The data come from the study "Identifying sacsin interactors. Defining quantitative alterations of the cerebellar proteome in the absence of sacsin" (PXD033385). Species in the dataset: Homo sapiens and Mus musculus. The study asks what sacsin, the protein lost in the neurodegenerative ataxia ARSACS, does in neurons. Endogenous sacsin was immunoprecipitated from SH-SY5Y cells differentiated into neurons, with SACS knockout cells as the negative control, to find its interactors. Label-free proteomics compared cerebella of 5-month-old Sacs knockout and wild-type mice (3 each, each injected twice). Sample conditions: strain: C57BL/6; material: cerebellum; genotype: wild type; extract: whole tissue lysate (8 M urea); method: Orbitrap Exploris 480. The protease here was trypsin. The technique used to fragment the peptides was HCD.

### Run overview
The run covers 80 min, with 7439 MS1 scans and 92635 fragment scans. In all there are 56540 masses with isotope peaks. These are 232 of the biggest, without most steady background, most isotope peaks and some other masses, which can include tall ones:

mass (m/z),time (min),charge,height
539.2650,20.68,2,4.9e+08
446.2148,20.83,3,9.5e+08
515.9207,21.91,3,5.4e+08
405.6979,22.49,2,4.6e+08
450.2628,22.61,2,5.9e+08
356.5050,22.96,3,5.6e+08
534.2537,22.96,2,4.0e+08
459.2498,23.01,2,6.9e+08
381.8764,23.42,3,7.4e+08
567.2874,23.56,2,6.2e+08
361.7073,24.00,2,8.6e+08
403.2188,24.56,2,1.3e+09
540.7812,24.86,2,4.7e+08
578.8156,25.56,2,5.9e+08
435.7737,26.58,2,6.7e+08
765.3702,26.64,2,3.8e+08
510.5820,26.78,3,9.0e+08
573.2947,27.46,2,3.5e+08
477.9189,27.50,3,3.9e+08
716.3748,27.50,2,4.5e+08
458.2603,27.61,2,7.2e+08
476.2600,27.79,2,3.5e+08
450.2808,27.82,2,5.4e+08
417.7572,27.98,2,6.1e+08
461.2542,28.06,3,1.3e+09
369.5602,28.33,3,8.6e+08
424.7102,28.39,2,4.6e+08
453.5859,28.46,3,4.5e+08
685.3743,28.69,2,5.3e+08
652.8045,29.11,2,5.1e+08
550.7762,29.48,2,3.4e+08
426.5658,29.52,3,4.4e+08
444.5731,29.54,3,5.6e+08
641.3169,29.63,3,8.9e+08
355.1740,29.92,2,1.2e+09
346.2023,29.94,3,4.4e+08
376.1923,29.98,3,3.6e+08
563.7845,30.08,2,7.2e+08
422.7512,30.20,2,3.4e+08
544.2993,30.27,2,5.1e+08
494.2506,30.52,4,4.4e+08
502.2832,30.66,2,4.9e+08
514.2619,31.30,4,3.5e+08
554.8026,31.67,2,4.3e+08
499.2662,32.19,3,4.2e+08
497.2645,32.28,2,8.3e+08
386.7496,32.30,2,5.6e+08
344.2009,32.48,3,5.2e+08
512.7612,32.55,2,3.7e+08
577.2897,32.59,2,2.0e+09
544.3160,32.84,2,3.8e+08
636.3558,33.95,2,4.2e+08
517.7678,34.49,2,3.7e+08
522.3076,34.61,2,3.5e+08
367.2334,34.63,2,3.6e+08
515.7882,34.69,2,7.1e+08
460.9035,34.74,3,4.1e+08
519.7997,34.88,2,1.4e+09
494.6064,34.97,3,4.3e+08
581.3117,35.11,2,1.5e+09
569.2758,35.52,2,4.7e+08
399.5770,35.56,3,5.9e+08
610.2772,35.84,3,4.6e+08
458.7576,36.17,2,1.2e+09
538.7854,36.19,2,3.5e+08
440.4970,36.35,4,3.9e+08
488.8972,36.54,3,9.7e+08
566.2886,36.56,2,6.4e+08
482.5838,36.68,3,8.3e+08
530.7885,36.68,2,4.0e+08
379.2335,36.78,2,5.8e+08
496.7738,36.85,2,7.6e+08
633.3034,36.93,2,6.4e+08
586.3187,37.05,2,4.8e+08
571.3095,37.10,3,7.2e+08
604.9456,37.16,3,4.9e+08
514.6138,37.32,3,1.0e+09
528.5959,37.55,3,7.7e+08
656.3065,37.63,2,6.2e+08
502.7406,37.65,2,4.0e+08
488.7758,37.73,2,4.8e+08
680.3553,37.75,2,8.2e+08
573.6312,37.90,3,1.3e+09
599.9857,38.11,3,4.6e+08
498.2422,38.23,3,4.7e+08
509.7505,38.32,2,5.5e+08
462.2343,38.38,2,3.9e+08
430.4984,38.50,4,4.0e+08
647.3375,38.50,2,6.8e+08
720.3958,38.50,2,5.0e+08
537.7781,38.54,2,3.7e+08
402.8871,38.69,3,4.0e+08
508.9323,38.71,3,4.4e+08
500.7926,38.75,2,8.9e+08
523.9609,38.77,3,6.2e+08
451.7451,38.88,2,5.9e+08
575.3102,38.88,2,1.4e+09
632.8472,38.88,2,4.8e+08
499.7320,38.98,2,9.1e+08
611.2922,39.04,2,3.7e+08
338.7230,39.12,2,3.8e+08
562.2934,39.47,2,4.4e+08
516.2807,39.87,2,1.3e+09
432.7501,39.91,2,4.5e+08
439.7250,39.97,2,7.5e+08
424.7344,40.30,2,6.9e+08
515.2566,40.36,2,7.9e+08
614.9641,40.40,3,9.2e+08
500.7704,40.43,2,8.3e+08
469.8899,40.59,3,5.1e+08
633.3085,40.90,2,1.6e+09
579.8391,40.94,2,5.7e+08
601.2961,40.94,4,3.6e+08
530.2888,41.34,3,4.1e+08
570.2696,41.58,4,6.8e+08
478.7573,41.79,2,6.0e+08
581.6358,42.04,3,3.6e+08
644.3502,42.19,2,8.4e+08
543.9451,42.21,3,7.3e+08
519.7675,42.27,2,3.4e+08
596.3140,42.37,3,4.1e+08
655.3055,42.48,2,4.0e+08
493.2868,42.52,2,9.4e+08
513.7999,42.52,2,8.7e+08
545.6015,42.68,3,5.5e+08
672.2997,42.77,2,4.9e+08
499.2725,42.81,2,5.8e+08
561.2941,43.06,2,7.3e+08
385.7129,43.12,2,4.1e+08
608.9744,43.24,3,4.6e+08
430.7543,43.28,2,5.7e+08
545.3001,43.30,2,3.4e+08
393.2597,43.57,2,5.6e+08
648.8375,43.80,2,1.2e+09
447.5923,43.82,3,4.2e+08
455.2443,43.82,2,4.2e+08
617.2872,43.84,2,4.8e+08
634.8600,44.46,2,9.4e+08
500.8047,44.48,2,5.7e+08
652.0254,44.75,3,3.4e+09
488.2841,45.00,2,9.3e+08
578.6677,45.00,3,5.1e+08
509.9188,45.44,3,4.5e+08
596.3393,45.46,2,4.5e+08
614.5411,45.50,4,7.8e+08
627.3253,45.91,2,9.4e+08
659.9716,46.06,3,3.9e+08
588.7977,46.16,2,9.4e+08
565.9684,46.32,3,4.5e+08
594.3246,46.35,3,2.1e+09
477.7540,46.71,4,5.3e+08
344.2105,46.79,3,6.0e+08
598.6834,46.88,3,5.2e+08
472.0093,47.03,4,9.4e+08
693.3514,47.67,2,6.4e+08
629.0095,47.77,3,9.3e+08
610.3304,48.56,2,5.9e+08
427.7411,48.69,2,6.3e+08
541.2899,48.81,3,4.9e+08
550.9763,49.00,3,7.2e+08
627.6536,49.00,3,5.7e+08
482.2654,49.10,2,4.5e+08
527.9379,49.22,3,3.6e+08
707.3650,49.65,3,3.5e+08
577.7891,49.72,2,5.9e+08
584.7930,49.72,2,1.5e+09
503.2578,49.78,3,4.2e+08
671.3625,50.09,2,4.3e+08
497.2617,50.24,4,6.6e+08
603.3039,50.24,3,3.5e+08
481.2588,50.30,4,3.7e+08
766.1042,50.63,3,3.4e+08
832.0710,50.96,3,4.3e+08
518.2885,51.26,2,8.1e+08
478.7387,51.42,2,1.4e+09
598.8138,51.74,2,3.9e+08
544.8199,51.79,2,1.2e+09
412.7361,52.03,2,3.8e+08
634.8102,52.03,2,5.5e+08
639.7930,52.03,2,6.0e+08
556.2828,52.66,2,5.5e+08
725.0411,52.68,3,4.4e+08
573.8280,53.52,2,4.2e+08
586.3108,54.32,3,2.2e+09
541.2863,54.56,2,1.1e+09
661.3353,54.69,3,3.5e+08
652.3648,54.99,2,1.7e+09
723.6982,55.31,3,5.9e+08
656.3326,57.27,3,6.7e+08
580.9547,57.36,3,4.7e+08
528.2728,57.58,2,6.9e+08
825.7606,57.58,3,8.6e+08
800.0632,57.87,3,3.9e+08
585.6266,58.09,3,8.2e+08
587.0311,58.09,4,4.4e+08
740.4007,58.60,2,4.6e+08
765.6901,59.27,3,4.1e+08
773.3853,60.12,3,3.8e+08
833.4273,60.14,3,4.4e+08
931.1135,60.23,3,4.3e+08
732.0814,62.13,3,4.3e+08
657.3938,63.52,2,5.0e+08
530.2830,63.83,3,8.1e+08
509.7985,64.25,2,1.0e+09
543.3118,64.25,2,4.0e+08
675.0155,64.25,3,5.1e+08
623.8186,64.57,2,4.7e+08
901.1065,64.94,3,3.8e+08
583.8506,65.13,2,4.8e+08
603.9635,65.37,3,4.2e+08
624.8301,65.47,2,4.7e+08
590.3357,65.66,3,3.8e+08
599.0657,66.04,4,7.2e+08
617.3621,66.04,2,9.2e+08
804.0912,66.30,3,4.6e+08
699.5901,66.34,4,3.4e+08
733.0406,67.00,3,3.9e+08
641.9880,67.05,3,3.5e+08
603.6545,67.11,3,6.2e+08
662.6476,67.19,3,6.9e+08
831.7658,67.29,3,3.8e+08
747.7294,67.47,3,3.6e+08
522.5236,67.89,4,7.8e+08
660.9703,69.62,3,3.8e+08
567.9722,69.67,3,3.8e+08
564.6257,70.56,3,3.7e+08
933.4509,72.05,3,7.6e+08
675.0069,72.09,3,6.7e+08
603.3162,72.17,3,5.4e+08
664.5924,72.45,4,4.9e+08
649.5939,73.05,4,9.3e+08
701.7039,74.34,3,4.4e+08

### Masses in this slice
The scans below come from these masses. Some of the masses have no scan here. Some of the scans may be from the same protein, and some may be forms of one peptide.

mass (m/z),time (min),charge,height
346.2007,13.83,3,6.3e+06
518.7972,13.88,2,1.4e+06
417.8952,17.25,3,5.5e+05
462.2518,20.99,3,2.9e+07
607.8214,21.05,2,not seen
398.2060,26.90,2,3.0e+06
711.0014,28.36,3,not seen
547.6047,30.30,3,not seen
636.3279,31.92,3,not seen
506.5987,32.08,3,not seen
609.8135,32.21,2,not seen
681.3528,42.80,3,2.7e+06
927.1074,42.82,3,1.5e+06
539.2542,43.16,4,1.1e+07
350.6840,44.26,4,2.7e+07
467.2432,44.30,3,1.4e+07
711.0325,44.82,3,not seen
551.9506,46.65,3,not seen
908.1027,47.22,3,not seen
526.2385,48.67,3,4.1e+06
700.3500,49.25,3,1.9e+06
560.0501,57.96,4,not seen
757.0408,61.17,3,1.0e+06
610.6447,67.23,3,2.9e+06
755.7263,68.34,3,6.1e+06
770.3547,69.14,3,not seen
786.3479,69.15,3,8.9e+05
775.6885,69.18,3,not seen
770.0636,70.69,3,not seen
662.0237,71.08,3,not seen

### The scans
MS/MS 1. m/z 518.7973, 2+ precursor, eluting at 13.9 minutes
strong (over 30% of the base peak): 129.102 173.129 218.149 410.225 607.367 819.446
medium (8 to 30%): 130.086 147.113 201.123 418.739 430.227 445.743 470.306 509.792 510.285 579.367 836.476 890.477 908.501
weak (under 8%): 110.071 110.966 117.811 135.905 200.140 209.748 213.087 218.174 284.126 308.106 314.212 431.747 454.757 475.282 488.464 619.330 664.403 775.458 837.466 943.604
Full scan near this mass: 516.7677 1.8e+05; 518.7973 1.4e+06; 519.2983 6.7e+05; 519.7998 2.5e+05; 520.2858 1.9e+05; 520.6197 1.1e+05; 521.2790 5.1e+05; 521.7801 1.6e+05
What each peak is:
110.071: imm(H)
129.102: y1-H2O
130.086: y1-NH3
147.113: y1
173.129: a2
200.140: y2-H2O
201.123: b2
213.087: internal PD
218.149: y2
314.212: b3
410.225: b7 2+
418.739: y7 2+
430.227: y4
445.743: b8 2+
470.306: b4
475.282: y8 2+
509.792: parent-H2O 2+
510.285: parent-NH3 2+
607.367: b5
819.446: b7
836.476: y7
890.477: b8
First choice: SLLRHPDAK (99%)

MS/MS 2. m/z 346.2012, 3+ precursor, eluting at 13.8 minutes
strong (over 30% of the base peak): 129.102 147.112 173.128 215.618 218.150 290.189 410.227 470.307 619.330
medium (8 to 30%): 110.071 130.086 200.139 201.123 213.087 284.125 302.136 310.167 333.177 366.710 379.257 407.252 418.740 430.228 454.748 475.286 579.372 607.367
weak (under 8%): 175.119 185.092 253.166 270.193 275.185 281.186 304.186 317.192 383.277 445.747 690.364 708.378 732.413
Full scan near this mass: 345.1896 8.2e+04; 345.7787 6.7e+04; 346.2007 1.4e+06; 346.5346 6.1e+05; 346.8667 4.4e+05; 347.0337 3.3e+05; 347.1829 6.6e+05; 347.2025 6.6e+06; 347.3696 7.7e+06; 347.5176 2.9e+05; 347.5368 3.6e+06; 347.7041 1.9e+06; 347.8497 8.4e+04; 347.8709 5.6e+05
Same neutral mass as scan 1, at another charge and at about the same time. Shared peaks include that scan's b5, b7 2+, b8 2+, y1, y2, y4, y7 2+ and y8 2+.
What each peak is:
110.071: imm(H)
129.102: y1-H2O
130.086: y1-NH3
147.112: y1
173.128: a2
185.092: internal PD-CO
200.139: y2-H2O
201.123: b2
213.087: internal PD
215.618: y4 2+
218.150: y2
270.193: internal LR
284.125: internal PDA
304.186: b5 2+
317.192: y8 3+
333.177: y3
383.277: internal LLR
407.252: internal LRH
410.227: b7 2+
418.740: y7 2+
430.228: y4
445.747: b8 2+
470.307: b4
475.286: y8 2+
579.372: a5
607.367: b5
First choice: SLLRHPDAK (99%)

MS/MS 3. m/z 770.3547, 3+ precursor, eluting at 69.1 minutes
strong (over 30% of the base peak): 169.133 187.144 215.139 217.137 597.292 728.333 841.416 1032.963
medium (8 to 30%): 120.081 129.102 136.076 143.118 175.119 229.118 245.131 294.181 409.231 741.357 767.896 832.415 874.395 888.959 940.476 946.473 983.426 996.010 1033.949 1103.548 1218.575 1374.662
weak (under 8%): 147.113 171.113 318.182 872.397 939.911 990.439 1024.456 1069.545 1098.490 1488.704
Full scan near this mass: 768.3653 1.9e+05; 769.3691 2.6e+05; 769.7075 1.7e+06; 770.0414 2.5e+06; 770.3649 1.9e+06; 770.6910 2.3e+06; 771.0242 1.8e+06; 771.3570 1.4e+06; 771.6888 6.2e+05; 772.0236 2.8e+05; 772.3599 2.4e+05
What each peak is:
120.081: imm(F)
129.102: y1-H2O
147.113: y1
217.137: a2
245.131: b2
294.181: y2
741.357: y6
872.397: y7
874.395: y15 2+
939.911: y16 2+
946.473: b8
983.426: y17 2+
1024.456: y18-NH3 2+
1032.963: y18 2+
1098.490: y19 2+
First choice: LMVSMLDRDMSGTMGFNEFK (99%)

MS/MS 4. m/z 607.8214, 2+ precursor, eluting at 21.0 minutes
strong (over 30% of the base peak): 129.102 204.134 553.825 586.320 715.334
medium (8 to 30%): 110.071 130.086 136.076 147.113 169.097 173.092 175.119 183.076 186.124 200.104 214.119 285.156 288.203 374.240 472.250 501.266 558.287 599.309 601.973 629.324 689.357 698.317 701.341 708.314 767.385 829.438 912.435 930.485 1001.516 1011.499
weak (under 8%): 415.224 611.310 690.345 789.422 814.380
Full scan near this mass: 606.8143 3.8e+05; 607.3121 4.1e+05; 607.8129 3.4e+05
What each peak is:
129.102: y1-H2O
130.086: y1-NH3
147.113: y1
173.092: internal AT
186.124: a2
204.134: y2
214.119: b2
285.156: b3
374.240: y4
415.224: y8 2+
501.266: y10 2+
558.287: y11 2+
586.320: y6
599.309: parent-NH3 2+
611.310: b6-H2O
629.324: b6
701.341: y7
829.438: y8
912.435: b9
930.485: y9
1001.516: y10
1011.499: b10
First choice: VNATKDPDAVGK (99%)

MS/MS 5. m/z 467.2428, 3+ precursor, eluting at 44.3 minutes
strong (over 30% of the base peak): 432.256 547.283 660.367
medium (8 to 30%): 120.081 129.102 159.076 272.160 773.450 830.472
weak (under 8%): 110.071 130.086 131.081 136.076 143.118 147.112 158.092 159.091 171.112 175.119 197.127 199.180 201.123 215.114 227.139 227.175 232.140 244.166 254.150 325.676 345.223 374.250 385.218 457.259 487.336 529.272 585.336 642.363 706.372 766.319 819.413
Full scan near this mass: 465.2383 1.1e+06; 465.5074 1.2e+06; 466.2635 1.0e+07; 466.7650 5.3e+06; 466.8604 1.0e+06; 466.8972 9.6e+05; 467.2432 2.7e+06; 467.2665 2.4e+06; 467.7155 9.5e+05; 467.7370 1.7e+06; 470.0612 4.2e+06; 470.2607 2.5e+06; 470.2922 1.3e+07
What each peak is:
120.081: imm(F)
129.102: y1-H2O
130.086: y1-NH3
147.112: y1
374.250: y3
487.336: y4
766.319: b6
First choice: SMRFEDFLARK (90%)

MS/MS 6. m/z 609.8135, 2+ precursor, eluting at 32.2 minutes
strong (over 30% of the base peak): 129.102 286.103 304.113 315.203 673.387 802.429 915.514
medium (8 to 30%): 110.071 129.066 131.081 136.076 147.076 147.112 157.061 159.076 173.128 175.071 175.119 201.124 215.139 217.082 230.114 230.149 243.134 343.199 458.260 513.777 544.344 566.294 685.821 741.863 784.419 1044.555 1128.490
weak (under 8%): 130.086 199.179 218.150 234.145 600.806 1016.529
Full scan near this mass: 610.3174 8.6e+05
What each peak is:
129.102: y1-H2O
130.086: y1-NH3
147.076: a2
147.112: y1
157.061: b2-H2O
175.071: b2
201.124: y2-NH3
215.139: internal EI-CO
217.082: internal SE
218.150: y2
230.149: internal TK
243.134: internal EI
286.103: b3-H2O
304.113: b3
315.203: y3
458.260: y8 2+
513.777: y9-H2O 2+
544.344: y5
566.294: y10 2+
600.806: parent-H2O 2+
673.387: y6
784.419: y7-H2O
802.429: y7
915.514: y8
1044.555: y9
First choice: SSEIEETKPAK (99%)

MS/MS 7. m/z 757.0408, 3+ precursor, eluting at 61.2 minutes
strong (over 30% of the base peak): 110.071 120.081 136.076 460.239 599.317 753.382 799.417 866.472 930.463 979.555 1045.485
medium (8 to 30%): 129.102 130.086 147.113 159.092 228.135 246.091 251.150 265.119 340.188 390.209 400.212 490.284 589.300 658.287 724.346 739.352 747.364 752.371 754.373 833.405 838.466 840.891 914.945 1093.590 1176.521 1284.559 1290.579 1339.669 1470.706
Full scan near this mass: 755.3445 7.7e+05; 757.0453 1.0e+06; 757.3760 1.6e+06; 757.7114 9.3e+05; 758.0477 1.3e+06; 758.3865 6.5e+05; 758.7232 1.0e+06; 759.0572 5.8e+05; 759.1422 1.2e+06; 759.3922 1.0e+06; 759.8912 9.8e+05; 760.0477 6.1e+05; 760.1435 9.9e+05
What each peak is:
129.102: y1-H2O
130.086: y1-NH3
147.113: y1
228.135: internal LN
246.091: internal NM
340.188: internal PLE
400.212: y7 2+
460.239: y4
490.284: b9 2+
599.317: b5
753.382: b7
799.417: y7
866.472: b8
930.463: y8
979.555: b9
1045.485: y9
1093.590: b10
1176.521: y10
1290.579: y11
1339.669: b12
1470.706: b13
First choice: ARLEEPGLLNMDMPLEPSEK (99%)

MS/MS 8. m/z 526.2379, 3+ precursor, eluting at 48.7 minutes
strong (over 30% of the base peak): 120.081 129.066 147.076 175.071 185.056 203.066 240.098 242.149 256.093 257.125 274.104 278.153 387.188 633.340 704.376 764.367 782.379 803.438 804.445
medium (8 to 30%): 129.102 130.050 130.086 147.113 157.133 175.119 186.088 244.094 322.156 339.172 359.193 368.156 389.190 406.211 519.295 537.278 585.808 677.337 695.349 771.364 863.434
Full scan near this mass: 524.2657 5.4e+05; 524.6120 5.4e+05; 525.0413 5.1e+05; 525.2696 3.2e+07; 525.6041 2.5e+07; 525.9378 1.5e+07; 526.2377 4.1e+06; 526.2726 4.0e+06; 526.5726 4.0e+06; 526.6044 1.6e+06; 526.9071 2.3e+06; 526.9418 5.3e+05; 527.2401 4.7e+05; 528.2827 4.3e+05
What each peak is:
120.081: imm(F)
147.076: a2
175.071: b2
175.119: y1
339.172: y6-H2O 2+
537.278: y4
677.337: y6-H2O
695.349: y6
764.367: y7-H2O
782.379: y7
863.434: y8-H2O
First choice: SSFDQMVSGTSFQR (90%)
Probable co-eluting peptide: DSAIQQQVANLQMK (3+, m/z 525.27): y1 147.113, b2 203.066, b3 274.104, y2 278.153, b4 387.188, y3 406.211, y4 519.295, y5 633.340, y6 704.376, b7 771.364

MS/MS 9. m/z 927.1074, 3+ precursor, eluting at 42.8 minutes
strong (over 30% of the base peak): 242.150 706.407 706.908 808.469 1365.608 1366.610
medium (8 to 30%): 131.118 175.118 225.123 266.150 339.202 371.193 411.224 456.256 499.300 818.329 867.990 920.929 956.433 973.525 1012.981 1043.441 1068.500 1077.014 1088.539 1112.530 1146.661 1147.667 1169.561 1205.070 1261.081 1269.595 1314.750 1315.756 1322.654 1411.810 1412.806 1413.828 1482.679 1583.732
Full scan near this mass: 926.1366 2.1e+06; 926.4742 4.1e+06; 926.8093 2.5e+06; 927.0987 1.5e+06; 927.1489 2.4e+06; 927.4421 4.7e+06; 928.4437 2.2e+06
What each peak is:
175.118: y1
225.123: b2-NH3
242.150: b2
371.193: b3
499.300: y4
920.929: y15 2+
956.433: y16 2+
973.525: y8
1012.981: y17 2+
1068.500: y18-NH3 2+
1077.014: y18 2+
1088.539: y9
1112.530: y19 2+
1169.561: y20 2+
1205.070: y21 2+
1261.081: y22-NH3 2+
1269.595: y22 2+
1322.654: y11
1482.679: y12
1583.732: y13
First choice: LQEANAQLAEQTC[+57.0215]PHDLEMTPVQR (99%)
Probable co-eluting peptide: YSEATEHPGAPPQPPAPLQPALAPPSR (3+, m/z 926.13): y4 456.256, y8 808.469, b7 818.329, b10 1043.441, y11 1146.661, y13 1314.750, b13 1365.608, y14 1411.810

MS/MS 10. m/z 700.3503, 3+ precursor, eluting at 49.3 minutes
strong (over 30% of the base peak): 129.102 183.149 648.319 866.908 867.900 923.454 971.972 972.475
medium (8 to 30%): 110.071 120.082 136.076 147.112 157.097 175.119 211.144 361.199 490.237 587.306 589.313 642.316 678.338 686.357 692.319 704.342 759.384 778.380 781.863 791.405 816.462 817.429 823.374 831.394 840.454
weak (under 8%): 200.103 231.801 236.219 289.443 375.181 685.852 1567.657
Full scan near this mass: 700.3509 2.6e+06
What each peak is:
129.102: a2
157.097: b2
175.119: y1
183.149: internal PL-CO
200.103: internal AQ
211.144: internal PL
361.199: y2
490.237: y3
589.313: y4
648.319: y16 3+
704.342: y5
817.429: y6
831.394: y13 2+
866.908: y14 2+
923.454: y15 2+
971.972: y16 2+
972.475: y16 2+ M+1
First choice: GVPLAQRPDSC[+57.0215]TLDVEWR (99%)

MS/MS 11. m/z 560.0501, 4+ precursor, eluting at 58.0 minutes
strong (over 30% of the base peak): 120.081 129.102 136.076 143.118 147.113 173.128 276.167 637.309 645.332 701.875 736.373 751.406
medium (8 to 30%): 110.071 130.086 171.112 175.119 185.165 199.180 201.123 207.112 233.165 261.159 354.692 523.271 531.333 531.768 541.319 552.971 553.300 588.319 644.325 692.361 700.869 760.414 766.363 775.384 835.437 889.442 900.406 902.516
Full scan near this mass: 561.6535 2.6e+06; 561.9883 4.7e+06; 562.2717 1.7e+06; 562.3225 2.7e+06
What each peak is:
110.071: imm(H)
143.118: a2
171.112: b2
175.119: y1
276.167: y2
523.271: b5
531.768: y8 2+
588.319: b11 2+
637.309: b6
645.332: y10 2+
701.875: y11 2+
736.373: b7
751.406: y12 2+
835.437: b8
First choice: AVQHSNVVINLIGREW[+15.9949]ETR (65%)

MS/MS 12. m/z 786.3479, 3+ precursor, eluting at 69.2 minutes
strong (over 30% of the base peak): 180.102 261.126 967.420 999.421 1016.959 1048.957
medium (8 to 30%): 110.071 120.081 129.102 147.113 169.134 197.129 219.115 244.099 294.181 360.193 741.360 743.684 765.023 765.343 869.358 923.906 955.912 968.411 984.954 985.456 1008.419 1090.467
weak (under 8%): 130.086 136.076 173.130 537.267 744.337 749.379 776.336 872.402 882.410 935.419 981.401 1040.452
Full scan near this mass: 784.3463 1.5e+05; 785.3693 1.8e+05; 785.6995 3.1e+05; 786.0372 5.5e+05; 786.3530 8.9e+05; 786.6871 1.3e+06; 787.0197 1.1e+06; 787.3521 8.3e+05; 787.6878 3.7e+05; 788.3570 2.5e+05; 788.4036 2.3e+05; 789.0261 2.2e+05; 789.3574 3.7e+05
What each peak is:
120.081: imm(F)
129.102: y1-H2O
130.086: y1-NH3
147.113: y1
197.129: b2-CH4SO
261.126: b2
294.181: y2
360.193: b3
537.267: y4
741.360: y6
776.336: y13 2+
872.402: y7
955.912: y16 2+
999.421: y17 2+
1040.452: y18-NH3 2+
1048.957: y18 2+
First choice: LM[+15.9949]VSMLDRDM[+31.9898]SGTMGFNEFK (30%)

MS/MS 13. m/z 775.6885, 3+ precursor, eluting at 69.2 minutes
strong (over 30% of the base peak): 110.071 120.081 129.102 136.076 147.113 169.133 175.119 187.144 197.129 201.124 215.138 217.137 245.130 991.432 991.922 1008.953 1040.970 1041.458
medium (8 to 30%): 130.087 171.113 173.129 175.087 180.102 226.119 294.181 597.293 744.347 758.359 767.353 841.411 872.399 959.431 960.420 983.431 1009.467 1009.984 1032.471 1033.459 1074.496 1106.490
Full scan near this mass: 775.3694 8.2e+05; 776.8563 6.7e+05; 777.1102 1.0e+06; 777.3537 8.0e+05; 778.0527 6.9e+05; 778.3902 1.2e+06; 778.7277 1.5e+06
What each peak is:
120.081: imm(F)
129.102: y1-H2O
130.087: y1-NH3
147.113: y1
217.137: a2
245.130: b2
294.181: y2
872.399: y7
959.431: y17-CH4SO 2+
991.432: y17 2+
1040.970: y18 2+
1106.490: y19 2+
First choice: LMVSMLDRDM[+15.9949]SGTMGFNEFK (50%) or LMVSM[+15.9949]LDRDMSGTMGFNEFK (35%)
These differ only in where the modification sits.

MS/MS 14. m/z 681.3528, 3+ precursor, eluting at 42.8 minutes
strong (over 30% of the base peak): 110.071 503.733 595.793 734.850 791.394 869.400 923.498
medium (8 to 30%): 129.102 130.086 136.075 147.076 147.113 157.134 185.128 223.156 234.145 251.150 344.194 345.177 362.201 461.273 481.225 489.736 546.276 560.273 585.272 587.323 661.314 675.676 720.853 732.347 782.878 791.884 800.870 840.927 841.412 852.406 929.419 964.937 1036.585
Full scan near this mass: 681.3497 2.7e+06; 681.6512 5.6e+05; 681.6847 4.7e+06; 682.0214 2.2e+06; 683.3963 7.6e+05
What each peak is:
110.071: imm(H)
129.102: y1-H2O
130.086: y1-NH3
147.113: y1
157.134: internal IA-CO
185.128: internal IA
223.156: internal HI-CO
234.145: y2
251.150: internal HI
344.194: y3-H2O
345.177: y3-NH3
362.201: y3
461.273: y4
503.733: b9 2+
560.273: b10 2+
585.272: b6
587.323: y10 2+
595.793: b11 2+
661.314: b12 2+
675.676: parent-NH3 3+
732.347: b7
734.850: b13 2+
782.878: b14-NH3 2+
791.394: b14 2+
840.927: b15 2+
869.400: b8
923.498: y8
1036.585: y9
First choice: QGGRGEFHHIAMFLVQSK (99%)

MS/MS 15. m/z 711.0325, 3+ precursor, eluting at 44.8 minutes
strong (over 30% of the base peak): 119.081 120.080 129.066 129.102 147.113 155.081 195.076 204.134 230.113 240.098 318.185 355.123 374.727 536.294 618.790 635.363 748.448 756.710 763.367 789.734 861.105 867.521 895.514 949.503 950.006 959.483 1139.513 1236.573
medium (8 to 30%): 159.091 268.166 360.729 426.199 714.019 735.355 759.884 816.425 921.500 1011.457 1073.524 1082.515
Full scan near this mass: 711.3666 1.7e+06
What each peak is:
120.080: imm(F)
129.066: internal GA
129.102: y1-H2O
147.113: y1
155.081: internal PG
318.185: b5 2+
374.727: b6 2+
536.294: b4
618.790: y12 2+
635.363: b5
748.448: b6
867.521: a7
895.514: b7
1011.457: y9
1139.513: y11
1236.573: y12
First choice: RLEHVIFPGAGDEAISEYK (90%)

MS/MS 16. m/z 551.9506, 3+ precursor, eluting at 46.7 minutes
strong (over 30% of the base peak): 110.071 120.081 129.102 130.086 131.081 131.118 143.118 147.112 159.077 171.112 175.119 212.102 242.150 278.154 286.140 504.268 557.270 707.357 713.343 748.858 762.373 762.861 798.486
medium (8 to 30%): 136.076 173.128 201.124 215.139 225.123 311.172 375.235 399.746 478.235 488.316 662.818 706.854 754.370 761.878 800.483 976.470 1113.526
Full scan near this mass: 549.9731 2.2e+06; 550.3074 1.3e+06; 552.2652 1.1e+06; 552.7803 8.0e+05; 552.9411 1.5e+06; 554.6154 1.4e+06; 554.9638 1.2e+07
What each peak is:
110.071: imm(H)
129.102: y1-H2O
130.086: y1-NH3
147.112: y1
225.123: b2-NH3
242.150: b2
278.154: y2
478.235: y4
557.270: y9 2+
706.854: y11 2+
707.357: y11 2+ M+1
754.370: b12 2+
761.878: y12-H2O 2+
762.373: y12-NH3 2+
976.470: y8
1113.526: y9
First choice: LQWLHQQELAEMK (99%)

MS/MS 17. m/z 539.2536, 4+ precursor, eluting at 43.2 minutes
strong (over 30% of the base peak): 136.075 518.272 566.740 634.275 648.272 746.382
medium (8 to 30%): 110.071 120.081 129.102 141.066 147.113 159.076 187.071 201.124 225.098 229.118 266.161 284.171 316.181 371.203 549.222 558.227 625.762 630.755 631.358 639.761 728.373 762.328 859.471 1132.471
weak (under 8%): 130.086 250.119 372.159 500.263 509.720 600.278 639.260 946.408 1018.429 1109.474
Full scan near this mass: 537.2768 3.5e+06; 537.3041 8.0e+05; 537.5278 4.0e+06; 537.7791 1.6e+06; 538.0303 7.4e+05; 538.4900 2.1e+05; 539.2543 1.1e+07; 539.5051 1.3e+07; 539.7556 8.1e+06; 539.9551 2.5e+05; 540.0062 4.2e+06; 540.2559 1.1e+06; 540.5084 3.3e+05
What each peak is:
110.071: imm(H)
120.081: imm(F)
129.102: y1-H2O
130.086: y1-NH3
136.075: imm(Y)
147.113: y1
159.076: a2
187.071: b2
201.124: internal LD-CO
225.098: internal SH
229.118: internal LD
266.161: y2-H2O
284.171: y2
316.181: y5 2+
371.203: y3
372.159: b7-NH3 2+
500.263: y4-H2O
509.720: b9 2+
518.272: y4
558.227: b10-NH3 2+
566.740: b10 2+
631.358: y5
639.761: b11-NH3 2+
648.272: b11 2+
728.373: y6-H2O
746.382: y6
762.328: b13 2+
859.471: y7
1018.429: b9
1132.471: b10
First choice: GESKKDDEENYLDLFSHK (99%)

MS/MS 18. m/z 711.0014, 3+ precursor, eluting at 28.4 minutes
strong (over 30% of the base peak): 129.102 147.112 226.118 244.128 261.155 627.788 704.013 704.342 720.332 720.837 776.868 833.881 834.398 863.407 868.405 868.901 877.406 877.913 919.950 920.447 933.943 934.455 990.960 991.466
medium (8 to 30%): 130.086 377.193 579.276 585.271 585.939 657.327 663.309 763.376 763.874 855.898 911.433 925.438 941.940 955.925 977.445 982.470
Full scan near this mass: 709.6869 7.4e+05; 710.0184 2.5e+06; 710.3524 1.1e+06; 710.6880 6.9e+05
What each peak is: none
First choice: unknown

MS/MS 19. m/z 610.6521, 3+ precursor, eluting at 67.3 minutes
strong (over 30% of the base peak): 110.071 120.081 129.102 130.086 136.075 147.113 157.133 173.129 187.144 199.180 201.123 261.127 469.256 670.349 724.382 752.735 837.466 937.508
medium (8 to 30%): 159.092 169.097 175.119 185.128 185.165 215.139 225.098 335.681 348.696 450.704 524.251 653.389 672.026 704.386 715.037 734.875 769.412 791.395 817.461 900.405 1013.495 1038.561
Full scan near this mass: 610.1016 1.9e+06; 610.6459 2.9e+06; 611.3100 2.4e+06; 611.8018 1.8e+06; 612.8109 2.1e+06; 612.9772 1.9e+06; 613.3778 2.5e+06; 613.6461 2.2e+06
What each peak is:
110.071: imm(H)
120.081: imm(F)
129.102: y1-H2O
130.086: y1-NH3
147.113: y1
450.704: b8 2+
704.386: y6
817.461: y7
900.405: b8
1013.495: b9
First choice: PSFTHAMQLLSVEIEK (70%)

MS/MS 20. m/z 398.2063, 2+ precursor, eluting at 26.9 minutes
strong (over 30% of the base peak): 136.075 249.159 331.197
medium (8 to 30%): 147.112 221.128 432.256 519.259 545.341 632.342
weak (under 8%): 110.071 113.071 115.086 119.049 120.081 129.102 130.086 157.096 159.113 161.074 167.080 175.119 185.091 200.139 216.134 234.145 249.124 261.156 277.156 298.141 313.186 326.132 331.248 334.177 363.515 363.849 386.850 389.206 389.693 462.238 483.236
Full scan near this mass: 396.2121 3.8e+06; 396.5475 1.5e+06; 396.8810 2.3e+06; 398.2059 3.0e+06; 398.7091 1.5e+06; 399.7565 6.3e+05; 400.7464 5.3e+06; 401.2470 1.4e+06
What each peak is:
129.102: y1-H2O
130.086: y1-NH3
136.075: imm(Y)
147.112: y1
157.096: internal PS-CO
167.080: internal PS-H2O
185.091: internal PS
216.134: y2-H2O
234.145: y2
249.159: a2
277.156: b2
313.186: y3-H2O
331.197: y3
334.177: b3
389.206: parent-H2O 2+
389.693: parent-NH3 2+
462.238: y4
519.259: y5
632.342: y6
First choice: YLGMPSK (99%)

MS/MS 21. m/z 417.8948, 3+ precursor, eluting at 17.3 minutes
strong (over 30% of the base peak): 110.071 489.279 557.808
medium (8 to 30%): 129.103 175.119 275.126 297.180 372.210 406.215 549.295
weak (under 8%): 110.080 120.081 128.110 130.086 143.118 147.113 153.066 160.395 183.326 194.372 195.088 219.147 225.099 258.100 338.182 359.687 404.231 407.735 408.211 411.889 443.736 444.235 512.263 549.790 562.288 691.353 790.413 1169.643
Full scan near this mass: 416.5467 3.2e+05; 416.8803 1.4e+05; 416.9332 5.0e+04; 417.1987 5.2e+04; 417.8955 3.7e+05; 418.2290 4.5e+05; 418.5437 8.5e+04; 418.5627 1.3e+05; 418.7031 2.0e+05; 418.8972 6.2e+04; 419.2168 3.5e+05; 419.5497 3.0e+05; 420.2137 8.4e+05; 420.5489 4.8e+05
What each peak is:
110.071: imm(H)
175.119: y1
195.088: internal HG
275.126: b2
297.180: y4 2+
338.182: y2
372.210: y9 3+
404.231: y6 2+
408.211: b7 2+
411.889: parent-H2O 3+
489.279: y8 2+
549.295: y9-NH3 2+
557.808: y9 2+
691.353: y5-NH3
790.413: y6-NH3
First choice: HHGLVDRVYR (99%)

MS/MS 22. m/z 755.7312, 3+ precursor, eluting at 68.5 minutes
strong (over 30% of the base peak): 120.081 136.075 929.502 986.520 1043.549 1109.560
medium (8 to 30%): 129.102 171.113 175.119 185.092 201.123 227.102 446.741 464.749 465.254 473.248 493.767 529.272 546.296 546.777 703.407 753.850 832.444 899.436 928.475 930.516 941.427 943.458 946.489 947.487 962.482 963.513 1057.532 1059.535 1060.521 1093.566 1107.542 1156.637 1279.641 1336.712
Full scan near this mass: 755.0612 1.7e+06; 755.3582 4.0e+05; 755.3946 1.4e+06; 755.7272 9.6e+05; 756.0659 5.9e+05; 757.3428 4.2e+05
What each peak is:
120.081: imm(F)
171.113: internal IG
175.119: y1
201.123: internal LS
227.102: internal PE
465.254: y8 2+
493.767: y9 2+
529.272: b4-NH3
546.296: b4
546.777: b9-NH3 2+
703.407: y6
832.444: y7
929.502: y8
962.482: b8
986.520: y9
1043.549: y10
1109.560: b9
1156.637: y11
1336.712: b12
First choice: EFRLP[+15.9949]TTTFIGGPENTLSLR (30%)

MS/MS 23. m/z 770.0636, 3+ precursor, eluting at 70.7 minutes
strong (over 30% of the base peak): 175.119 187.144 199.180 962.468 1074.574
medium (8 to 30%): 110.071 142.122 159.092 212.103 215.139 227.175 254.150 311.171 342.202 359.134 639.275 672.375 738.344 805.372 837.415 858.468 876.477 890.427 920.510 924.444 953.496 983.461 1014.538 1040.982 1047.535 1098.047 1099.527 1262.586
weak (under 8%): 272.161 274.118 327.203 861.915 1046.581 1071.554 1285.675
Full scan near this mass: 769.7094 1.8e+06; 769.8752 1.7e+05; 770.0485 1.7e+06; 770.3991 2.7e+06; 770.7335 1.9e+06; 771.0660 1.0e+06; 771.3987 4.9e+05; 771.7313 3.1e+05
What each peak is:
175.119: y1
187.144: a2
215.139: b2
254.150: b3-H2O
272.161: b3
858.468: b8-H2O
876.477: b8
953.496: y17 2+
1046.581: a10
1047.535: y19 2+
1074.574: b10
1098.047: y20 2+
First choice: LTGMAFRVPTAN[+0.9840]VSVVDLTC[+57.0215]R (80%)

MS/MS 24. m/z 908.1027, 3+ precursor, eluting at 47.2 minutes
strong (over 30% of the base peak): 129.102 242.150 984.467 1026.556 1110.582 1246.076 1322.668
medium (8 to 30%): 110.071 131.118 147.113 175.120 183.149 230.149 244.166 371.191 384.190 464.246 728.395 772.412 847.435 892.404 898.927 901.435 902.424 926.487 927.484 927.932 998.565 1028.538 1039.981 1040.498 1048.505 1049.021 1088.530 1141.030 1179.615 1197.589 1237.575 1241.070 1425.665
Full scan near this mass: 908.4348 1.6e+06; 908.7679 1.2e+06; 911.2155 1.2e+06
Against scan 9, this peptide measures about 57.01 Da lighter. The peaks in common include that scan's b2, b3, y1, y9 and y11. Moved by the same mass, divided by the ion's charge: scan 9's y12 to 1425.665, y15 2+ to 892.404, y16 2+ to 927.932, y17 2+ to 984.467, y18 2+ to 1048.505.
What each peak is:
110.071: imm(H)
175.120: y1
242.150: b2
371.191: b3
892.404: y15 2+
902.424: parent-NH3 3+
927.932: y16 2+
984.467: y17 2+
1039.981: y18-NH3 2+
1048.505: y18 2+
1088.530: y9
1141.030: y20 2+
1241.070: y22 2+
1322.668: y11
1425.665: y12
First choice: LQEANAQLAEQTCPHDLEMTPVQR (90%)

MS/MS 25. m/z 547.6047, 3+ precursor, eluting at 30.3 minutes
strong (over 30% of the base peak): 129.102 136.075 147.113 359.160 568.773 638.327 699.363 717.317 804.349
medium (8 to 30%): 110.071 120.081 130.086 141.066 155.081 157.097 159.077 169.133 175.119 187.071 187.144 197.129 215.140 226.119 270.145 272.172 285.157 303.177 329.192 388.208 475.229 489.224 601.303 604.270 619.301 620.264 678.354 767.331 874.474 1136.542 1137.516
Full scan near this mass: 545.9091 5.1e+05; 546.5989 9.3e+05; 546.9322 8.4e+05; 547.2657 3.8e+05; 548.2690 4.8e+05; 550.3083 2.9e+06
What each peak is:
136.075: imm(Y)
175.119: y1
303.177: y2
388.208: b7 2+
475.229: y4
604.270: y5
678.354: b6
767.331: y6
874.474: b8
First choice: SGYTRIPVYEGDQR (99%)

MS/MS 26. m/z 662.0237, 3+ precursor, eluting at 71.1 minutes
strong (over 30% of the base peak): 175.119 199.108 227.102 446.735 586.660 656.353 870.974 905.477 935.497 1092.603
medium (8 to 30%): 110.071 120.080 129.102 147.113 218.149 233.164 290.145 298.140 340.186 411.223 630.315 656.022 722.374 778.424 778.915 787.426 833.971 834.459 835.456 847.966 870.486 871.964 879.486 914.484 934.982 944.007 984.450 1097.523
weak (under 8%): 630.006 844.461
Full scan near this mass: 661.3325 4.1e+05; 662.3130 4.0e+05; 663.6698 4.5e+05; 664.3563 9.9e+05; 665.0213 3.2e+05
What each peak is:
120.080: imm(F)
175.119: y1
199.108: a2
227.102: b2
290.145: y2
298.140: b3
411.223: b4
446.735: y7 2+
586.660: y15 3+
656.022: parent-H2O 3+
656.353: parent-NH3 3+
722.374: y12-NH3 2+
778.424: y13-H2O 2+
778.915: y13-NH3 2+
787.426: y13 2+
835.456: y14-NH3 2+
847.966: b15 2+
870.486: y15-H2O 2+
870.974: y15-NH3 2+
879.486: y15 2+
905.477: b16 2+
935.497: y16-NH3 2+
944.007: y16 2+
1092.603: b10
First choice: PEAIIIRPSDIFGREDR (90%)

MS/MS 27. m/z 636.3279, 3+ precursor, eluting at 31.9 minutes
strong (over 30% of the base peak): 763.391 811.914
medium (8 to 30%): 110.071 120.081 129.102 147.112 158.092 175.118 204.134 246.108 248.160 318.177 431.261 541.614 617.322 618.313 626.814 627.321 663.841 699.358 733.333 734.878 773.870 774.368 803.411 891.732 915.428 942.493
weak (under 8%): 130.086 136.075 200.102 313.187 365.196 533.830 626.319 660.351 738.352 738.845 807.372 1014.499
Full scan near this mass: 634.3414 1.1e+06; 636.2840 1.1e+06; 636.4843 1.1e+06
What each peak is:
129.102: a2
158.092: y1-NH3
175.118: y1
200.102: internal GAA
541.614: y16 3+
626.319: y11-H2O 2+
626.814: y11-NH3 2+
627.321: y11-NH3 2+ M+1
663.841: y12 2+
699.358: y13 2+
734.878: y14 2+
763.391: y15 2+
811.914: y16 2+
First choice: VGQPGAAGPVSPMC[+57.0215]PGRIR (90%)

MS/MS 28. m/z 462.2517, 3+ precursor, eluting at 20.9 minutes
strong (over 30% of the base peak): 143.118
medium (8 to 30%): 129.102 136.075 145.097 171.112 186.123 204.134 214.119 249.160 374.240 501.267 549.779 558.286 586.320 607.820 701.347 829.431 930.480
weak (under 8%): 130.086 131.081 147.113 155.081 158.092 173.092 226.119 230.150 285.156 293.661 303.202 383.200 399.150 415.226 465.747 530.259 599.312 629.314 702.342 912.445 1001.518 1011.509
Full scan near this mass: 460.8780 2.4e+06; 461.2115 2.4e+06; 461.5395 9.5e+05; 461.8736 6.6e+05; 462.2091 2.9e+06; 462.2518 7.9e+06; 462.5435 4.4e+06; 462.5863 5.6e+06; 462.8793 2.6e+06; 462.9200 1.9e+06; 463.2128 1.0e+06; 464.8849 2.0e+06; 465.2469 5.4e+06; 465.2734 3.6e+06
Against scan 4, the neutral mass is about 170.11 Da heavier. The peaks in common include scan 4's y6, y7, y8, y8 2+, y9, y10, y10 2+ and y11 2+.
What each peak is:
129.102: y1-H2O
130.086: y1-NH3
143.118: a2
145.097: internal AT-CO
147.113: y1
155.081: internal AT-H2O
171.112: b2
173.092: internal AT
186.123: y2-H2O
204.134: y2
214.119: internal VN
230.150: internal TK
285.156: internal VNA
293.661: y6 2+
303.202: y3
374.240: y4
399.150: internal DPDA
415.226: y8 2+
465.747: y9 2+
501.267: y10 2+
549.779: y11-NH3 2+
558.286: y11 2+
586.320: y6
599.312: y12-NH3 2+
607.820: y12 2+
701.347: y7
829.431: y8
930.480: y9
1001.518: y10
1011.509: b10
First choice: GIVNATKDPDAVGK (99%)

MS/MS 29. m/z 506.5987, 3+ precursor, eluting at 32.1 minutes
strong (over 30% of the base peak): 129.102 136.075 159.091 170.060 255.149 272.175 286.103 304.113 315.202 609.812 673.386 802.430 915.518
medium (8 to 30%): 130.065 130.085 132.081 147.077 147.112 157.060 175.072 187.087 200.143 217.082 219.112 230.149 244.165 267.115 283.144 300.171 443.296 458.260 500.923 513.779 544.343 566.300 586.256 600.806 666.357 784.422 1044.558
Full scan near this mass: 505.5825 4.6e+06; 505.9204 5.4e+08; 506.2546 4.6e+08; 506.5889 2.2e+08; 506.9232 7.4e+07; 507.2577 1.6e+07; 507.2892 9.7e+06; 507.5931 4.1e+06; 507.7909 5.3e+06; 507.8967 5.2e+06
Relative to scan 6, this peptide measures about 299.16 Da heavier. Shared peaks include scan 6's y3, y5, y6, y7, y8, y8 2+, y9 and y10 2+.
What each peak is:
129.102: y1-H2O
130.085: y1-NH3
147.077: internal SS-CO
147.112: y1
157.060: internal SS-H2O
159.091: imm(W)
175.072: internal SS
217.082: internal SE
230.149: internal TK
272.175: a2
286.103: internal SSE-H2O
300.171: b2
304.113: internal SSE
315.202: y3
443.296: y4
458.260: y8 2+
500.923: parent-NH3 3+
513.779: y9-H2O 2+
544.343: y5
566.300: y10 2+
600.806: y11-H2O 2+
609.812: y11 2+
666.357: y12 2+
673.386: y6
784.422: y7-H2O
802.430: y7
915.518: y8
1044.558: y9
First choice: WLSSEIEETKPAK (99%)

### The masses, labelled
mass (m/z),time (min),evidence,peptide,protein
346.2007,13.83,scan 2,SLLRHPDAK,Ogdhl
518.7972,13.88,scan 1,SLLRHPDAK,Ogdhl
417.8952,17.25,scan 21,HHGLVDRVYR,Crtc1
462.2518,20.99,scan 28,GIVNATKDPDAVGK,Ndufa9
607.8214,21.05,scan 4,VNATKDPDAVGK,Ndufa9
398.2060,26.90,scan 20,YLGMPSK,Dpp10
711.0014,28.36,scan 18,not assigned,-
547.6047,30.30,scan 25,SGYTRIPVYEGDQR,Cnnm1
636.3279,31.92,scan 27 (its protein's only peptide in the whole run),VGQPGAAGPVSPMC[+57.0215]PGRIR,Ahsg (rests on one peptide)
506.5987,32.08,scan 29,WLSSEIEETKPAK,Ndufa9
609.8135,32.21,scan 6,SSEIEETKPAK,Ndufa9
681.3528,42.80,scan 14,QGGRGEFHHIAMFLVQSK,Dpp10
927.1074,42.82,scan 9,LQEANAQLAEQTC[+57.0215]PHDLEMTPVQR,Llgl1
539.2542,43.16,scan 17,GESKKDDEENYLDLFSHK,Khdrbs1
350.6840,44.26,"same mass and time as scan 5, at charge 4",SMRFEDFLARK,Ogdhl
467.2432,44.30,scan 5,SMRFEDFLARK,Ogdhl
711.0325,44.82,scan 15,RLEHVIFPGAGDEAISEYK,Dock1
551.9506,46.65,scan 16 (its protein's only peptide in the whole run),LQWLHQQELAEMK,Zmynd8 (rests on one peptide)
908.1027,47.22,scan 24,LQEANAQLAEQTCPHDLEMTPVQR,Llgl1
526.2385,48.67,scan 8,SSFDQMVSGTSFQR,Ogdhl
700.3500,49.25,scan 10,GVPLAQRPDSC[+57.0215]TLDVEWR,Plxnb1
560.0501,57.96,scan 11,AVQHSNVVINLIGREW[+15.9949]ETR (uncertain),"Ndufa9, if the peptide is right"
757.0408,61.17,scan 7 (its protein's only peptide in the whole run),ARLEEPGLLNMDMPLEPSEK,Rsf1 (rests on one peptide)
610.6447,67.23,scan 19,PSFTHAMQLLSVEIEK (uncertain),"Khdrbs1, if the peptide is right"
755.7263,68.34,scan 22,EFRLP[+15.9949]TTTFIGGPENTLSLR (only a guess),"Ogdhl, if the peptide is right"
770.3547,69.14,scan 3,LMVSMLDRDMSGTMGFNEFK,Sri
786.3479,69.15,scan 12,LM[+15.9949]VSMLDRDM[+31.9898]SGTMGFNEFK (only a guess),"Sri, if the peptide is right"
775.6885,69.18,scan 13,LMVSMLDRDM[+15.9949]SGTMGFNEFK (site uncertain),Sri
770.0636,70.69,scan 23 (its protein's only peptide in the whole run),LTGMAFRVPTAN[+0.9840]VSVVDLTC[+57.0215]R (uncertain),"GAPDH, if the peptide is right (rests on one peptide)"
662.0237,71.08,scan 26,PEAIIIRPSDIFGREDR,Ndufa9

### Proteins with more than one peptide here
- Scans 1, 2, 5 and 8: 3 peptides of 2-oxoglutarate dehydrogenase-like, mitochondrial (Ogdhl, B2RXT3). These scans cover residues 248-258 and 847-869 of its 1010 residues. Scan 22 may belong here too.
- Scans 4, 6, 26, 28 and 29: 5 peptides of NADH dehydrogenase [ubiquinone] 1 alpha subcomplex subunit 9, mitochondrial (Ndufa9, Q9DC69). These scans cover residues 196-212, 248-261 and 361-373 of its 377 residues. Scan 11 may belong here too.
- Scans 14 and 20: 2 peptides of Inactive dipeptidyl peptidase 10 (Dpp10, Q6NXK7). These scans cover residues 393-410 and 692-698 of its 797 residues.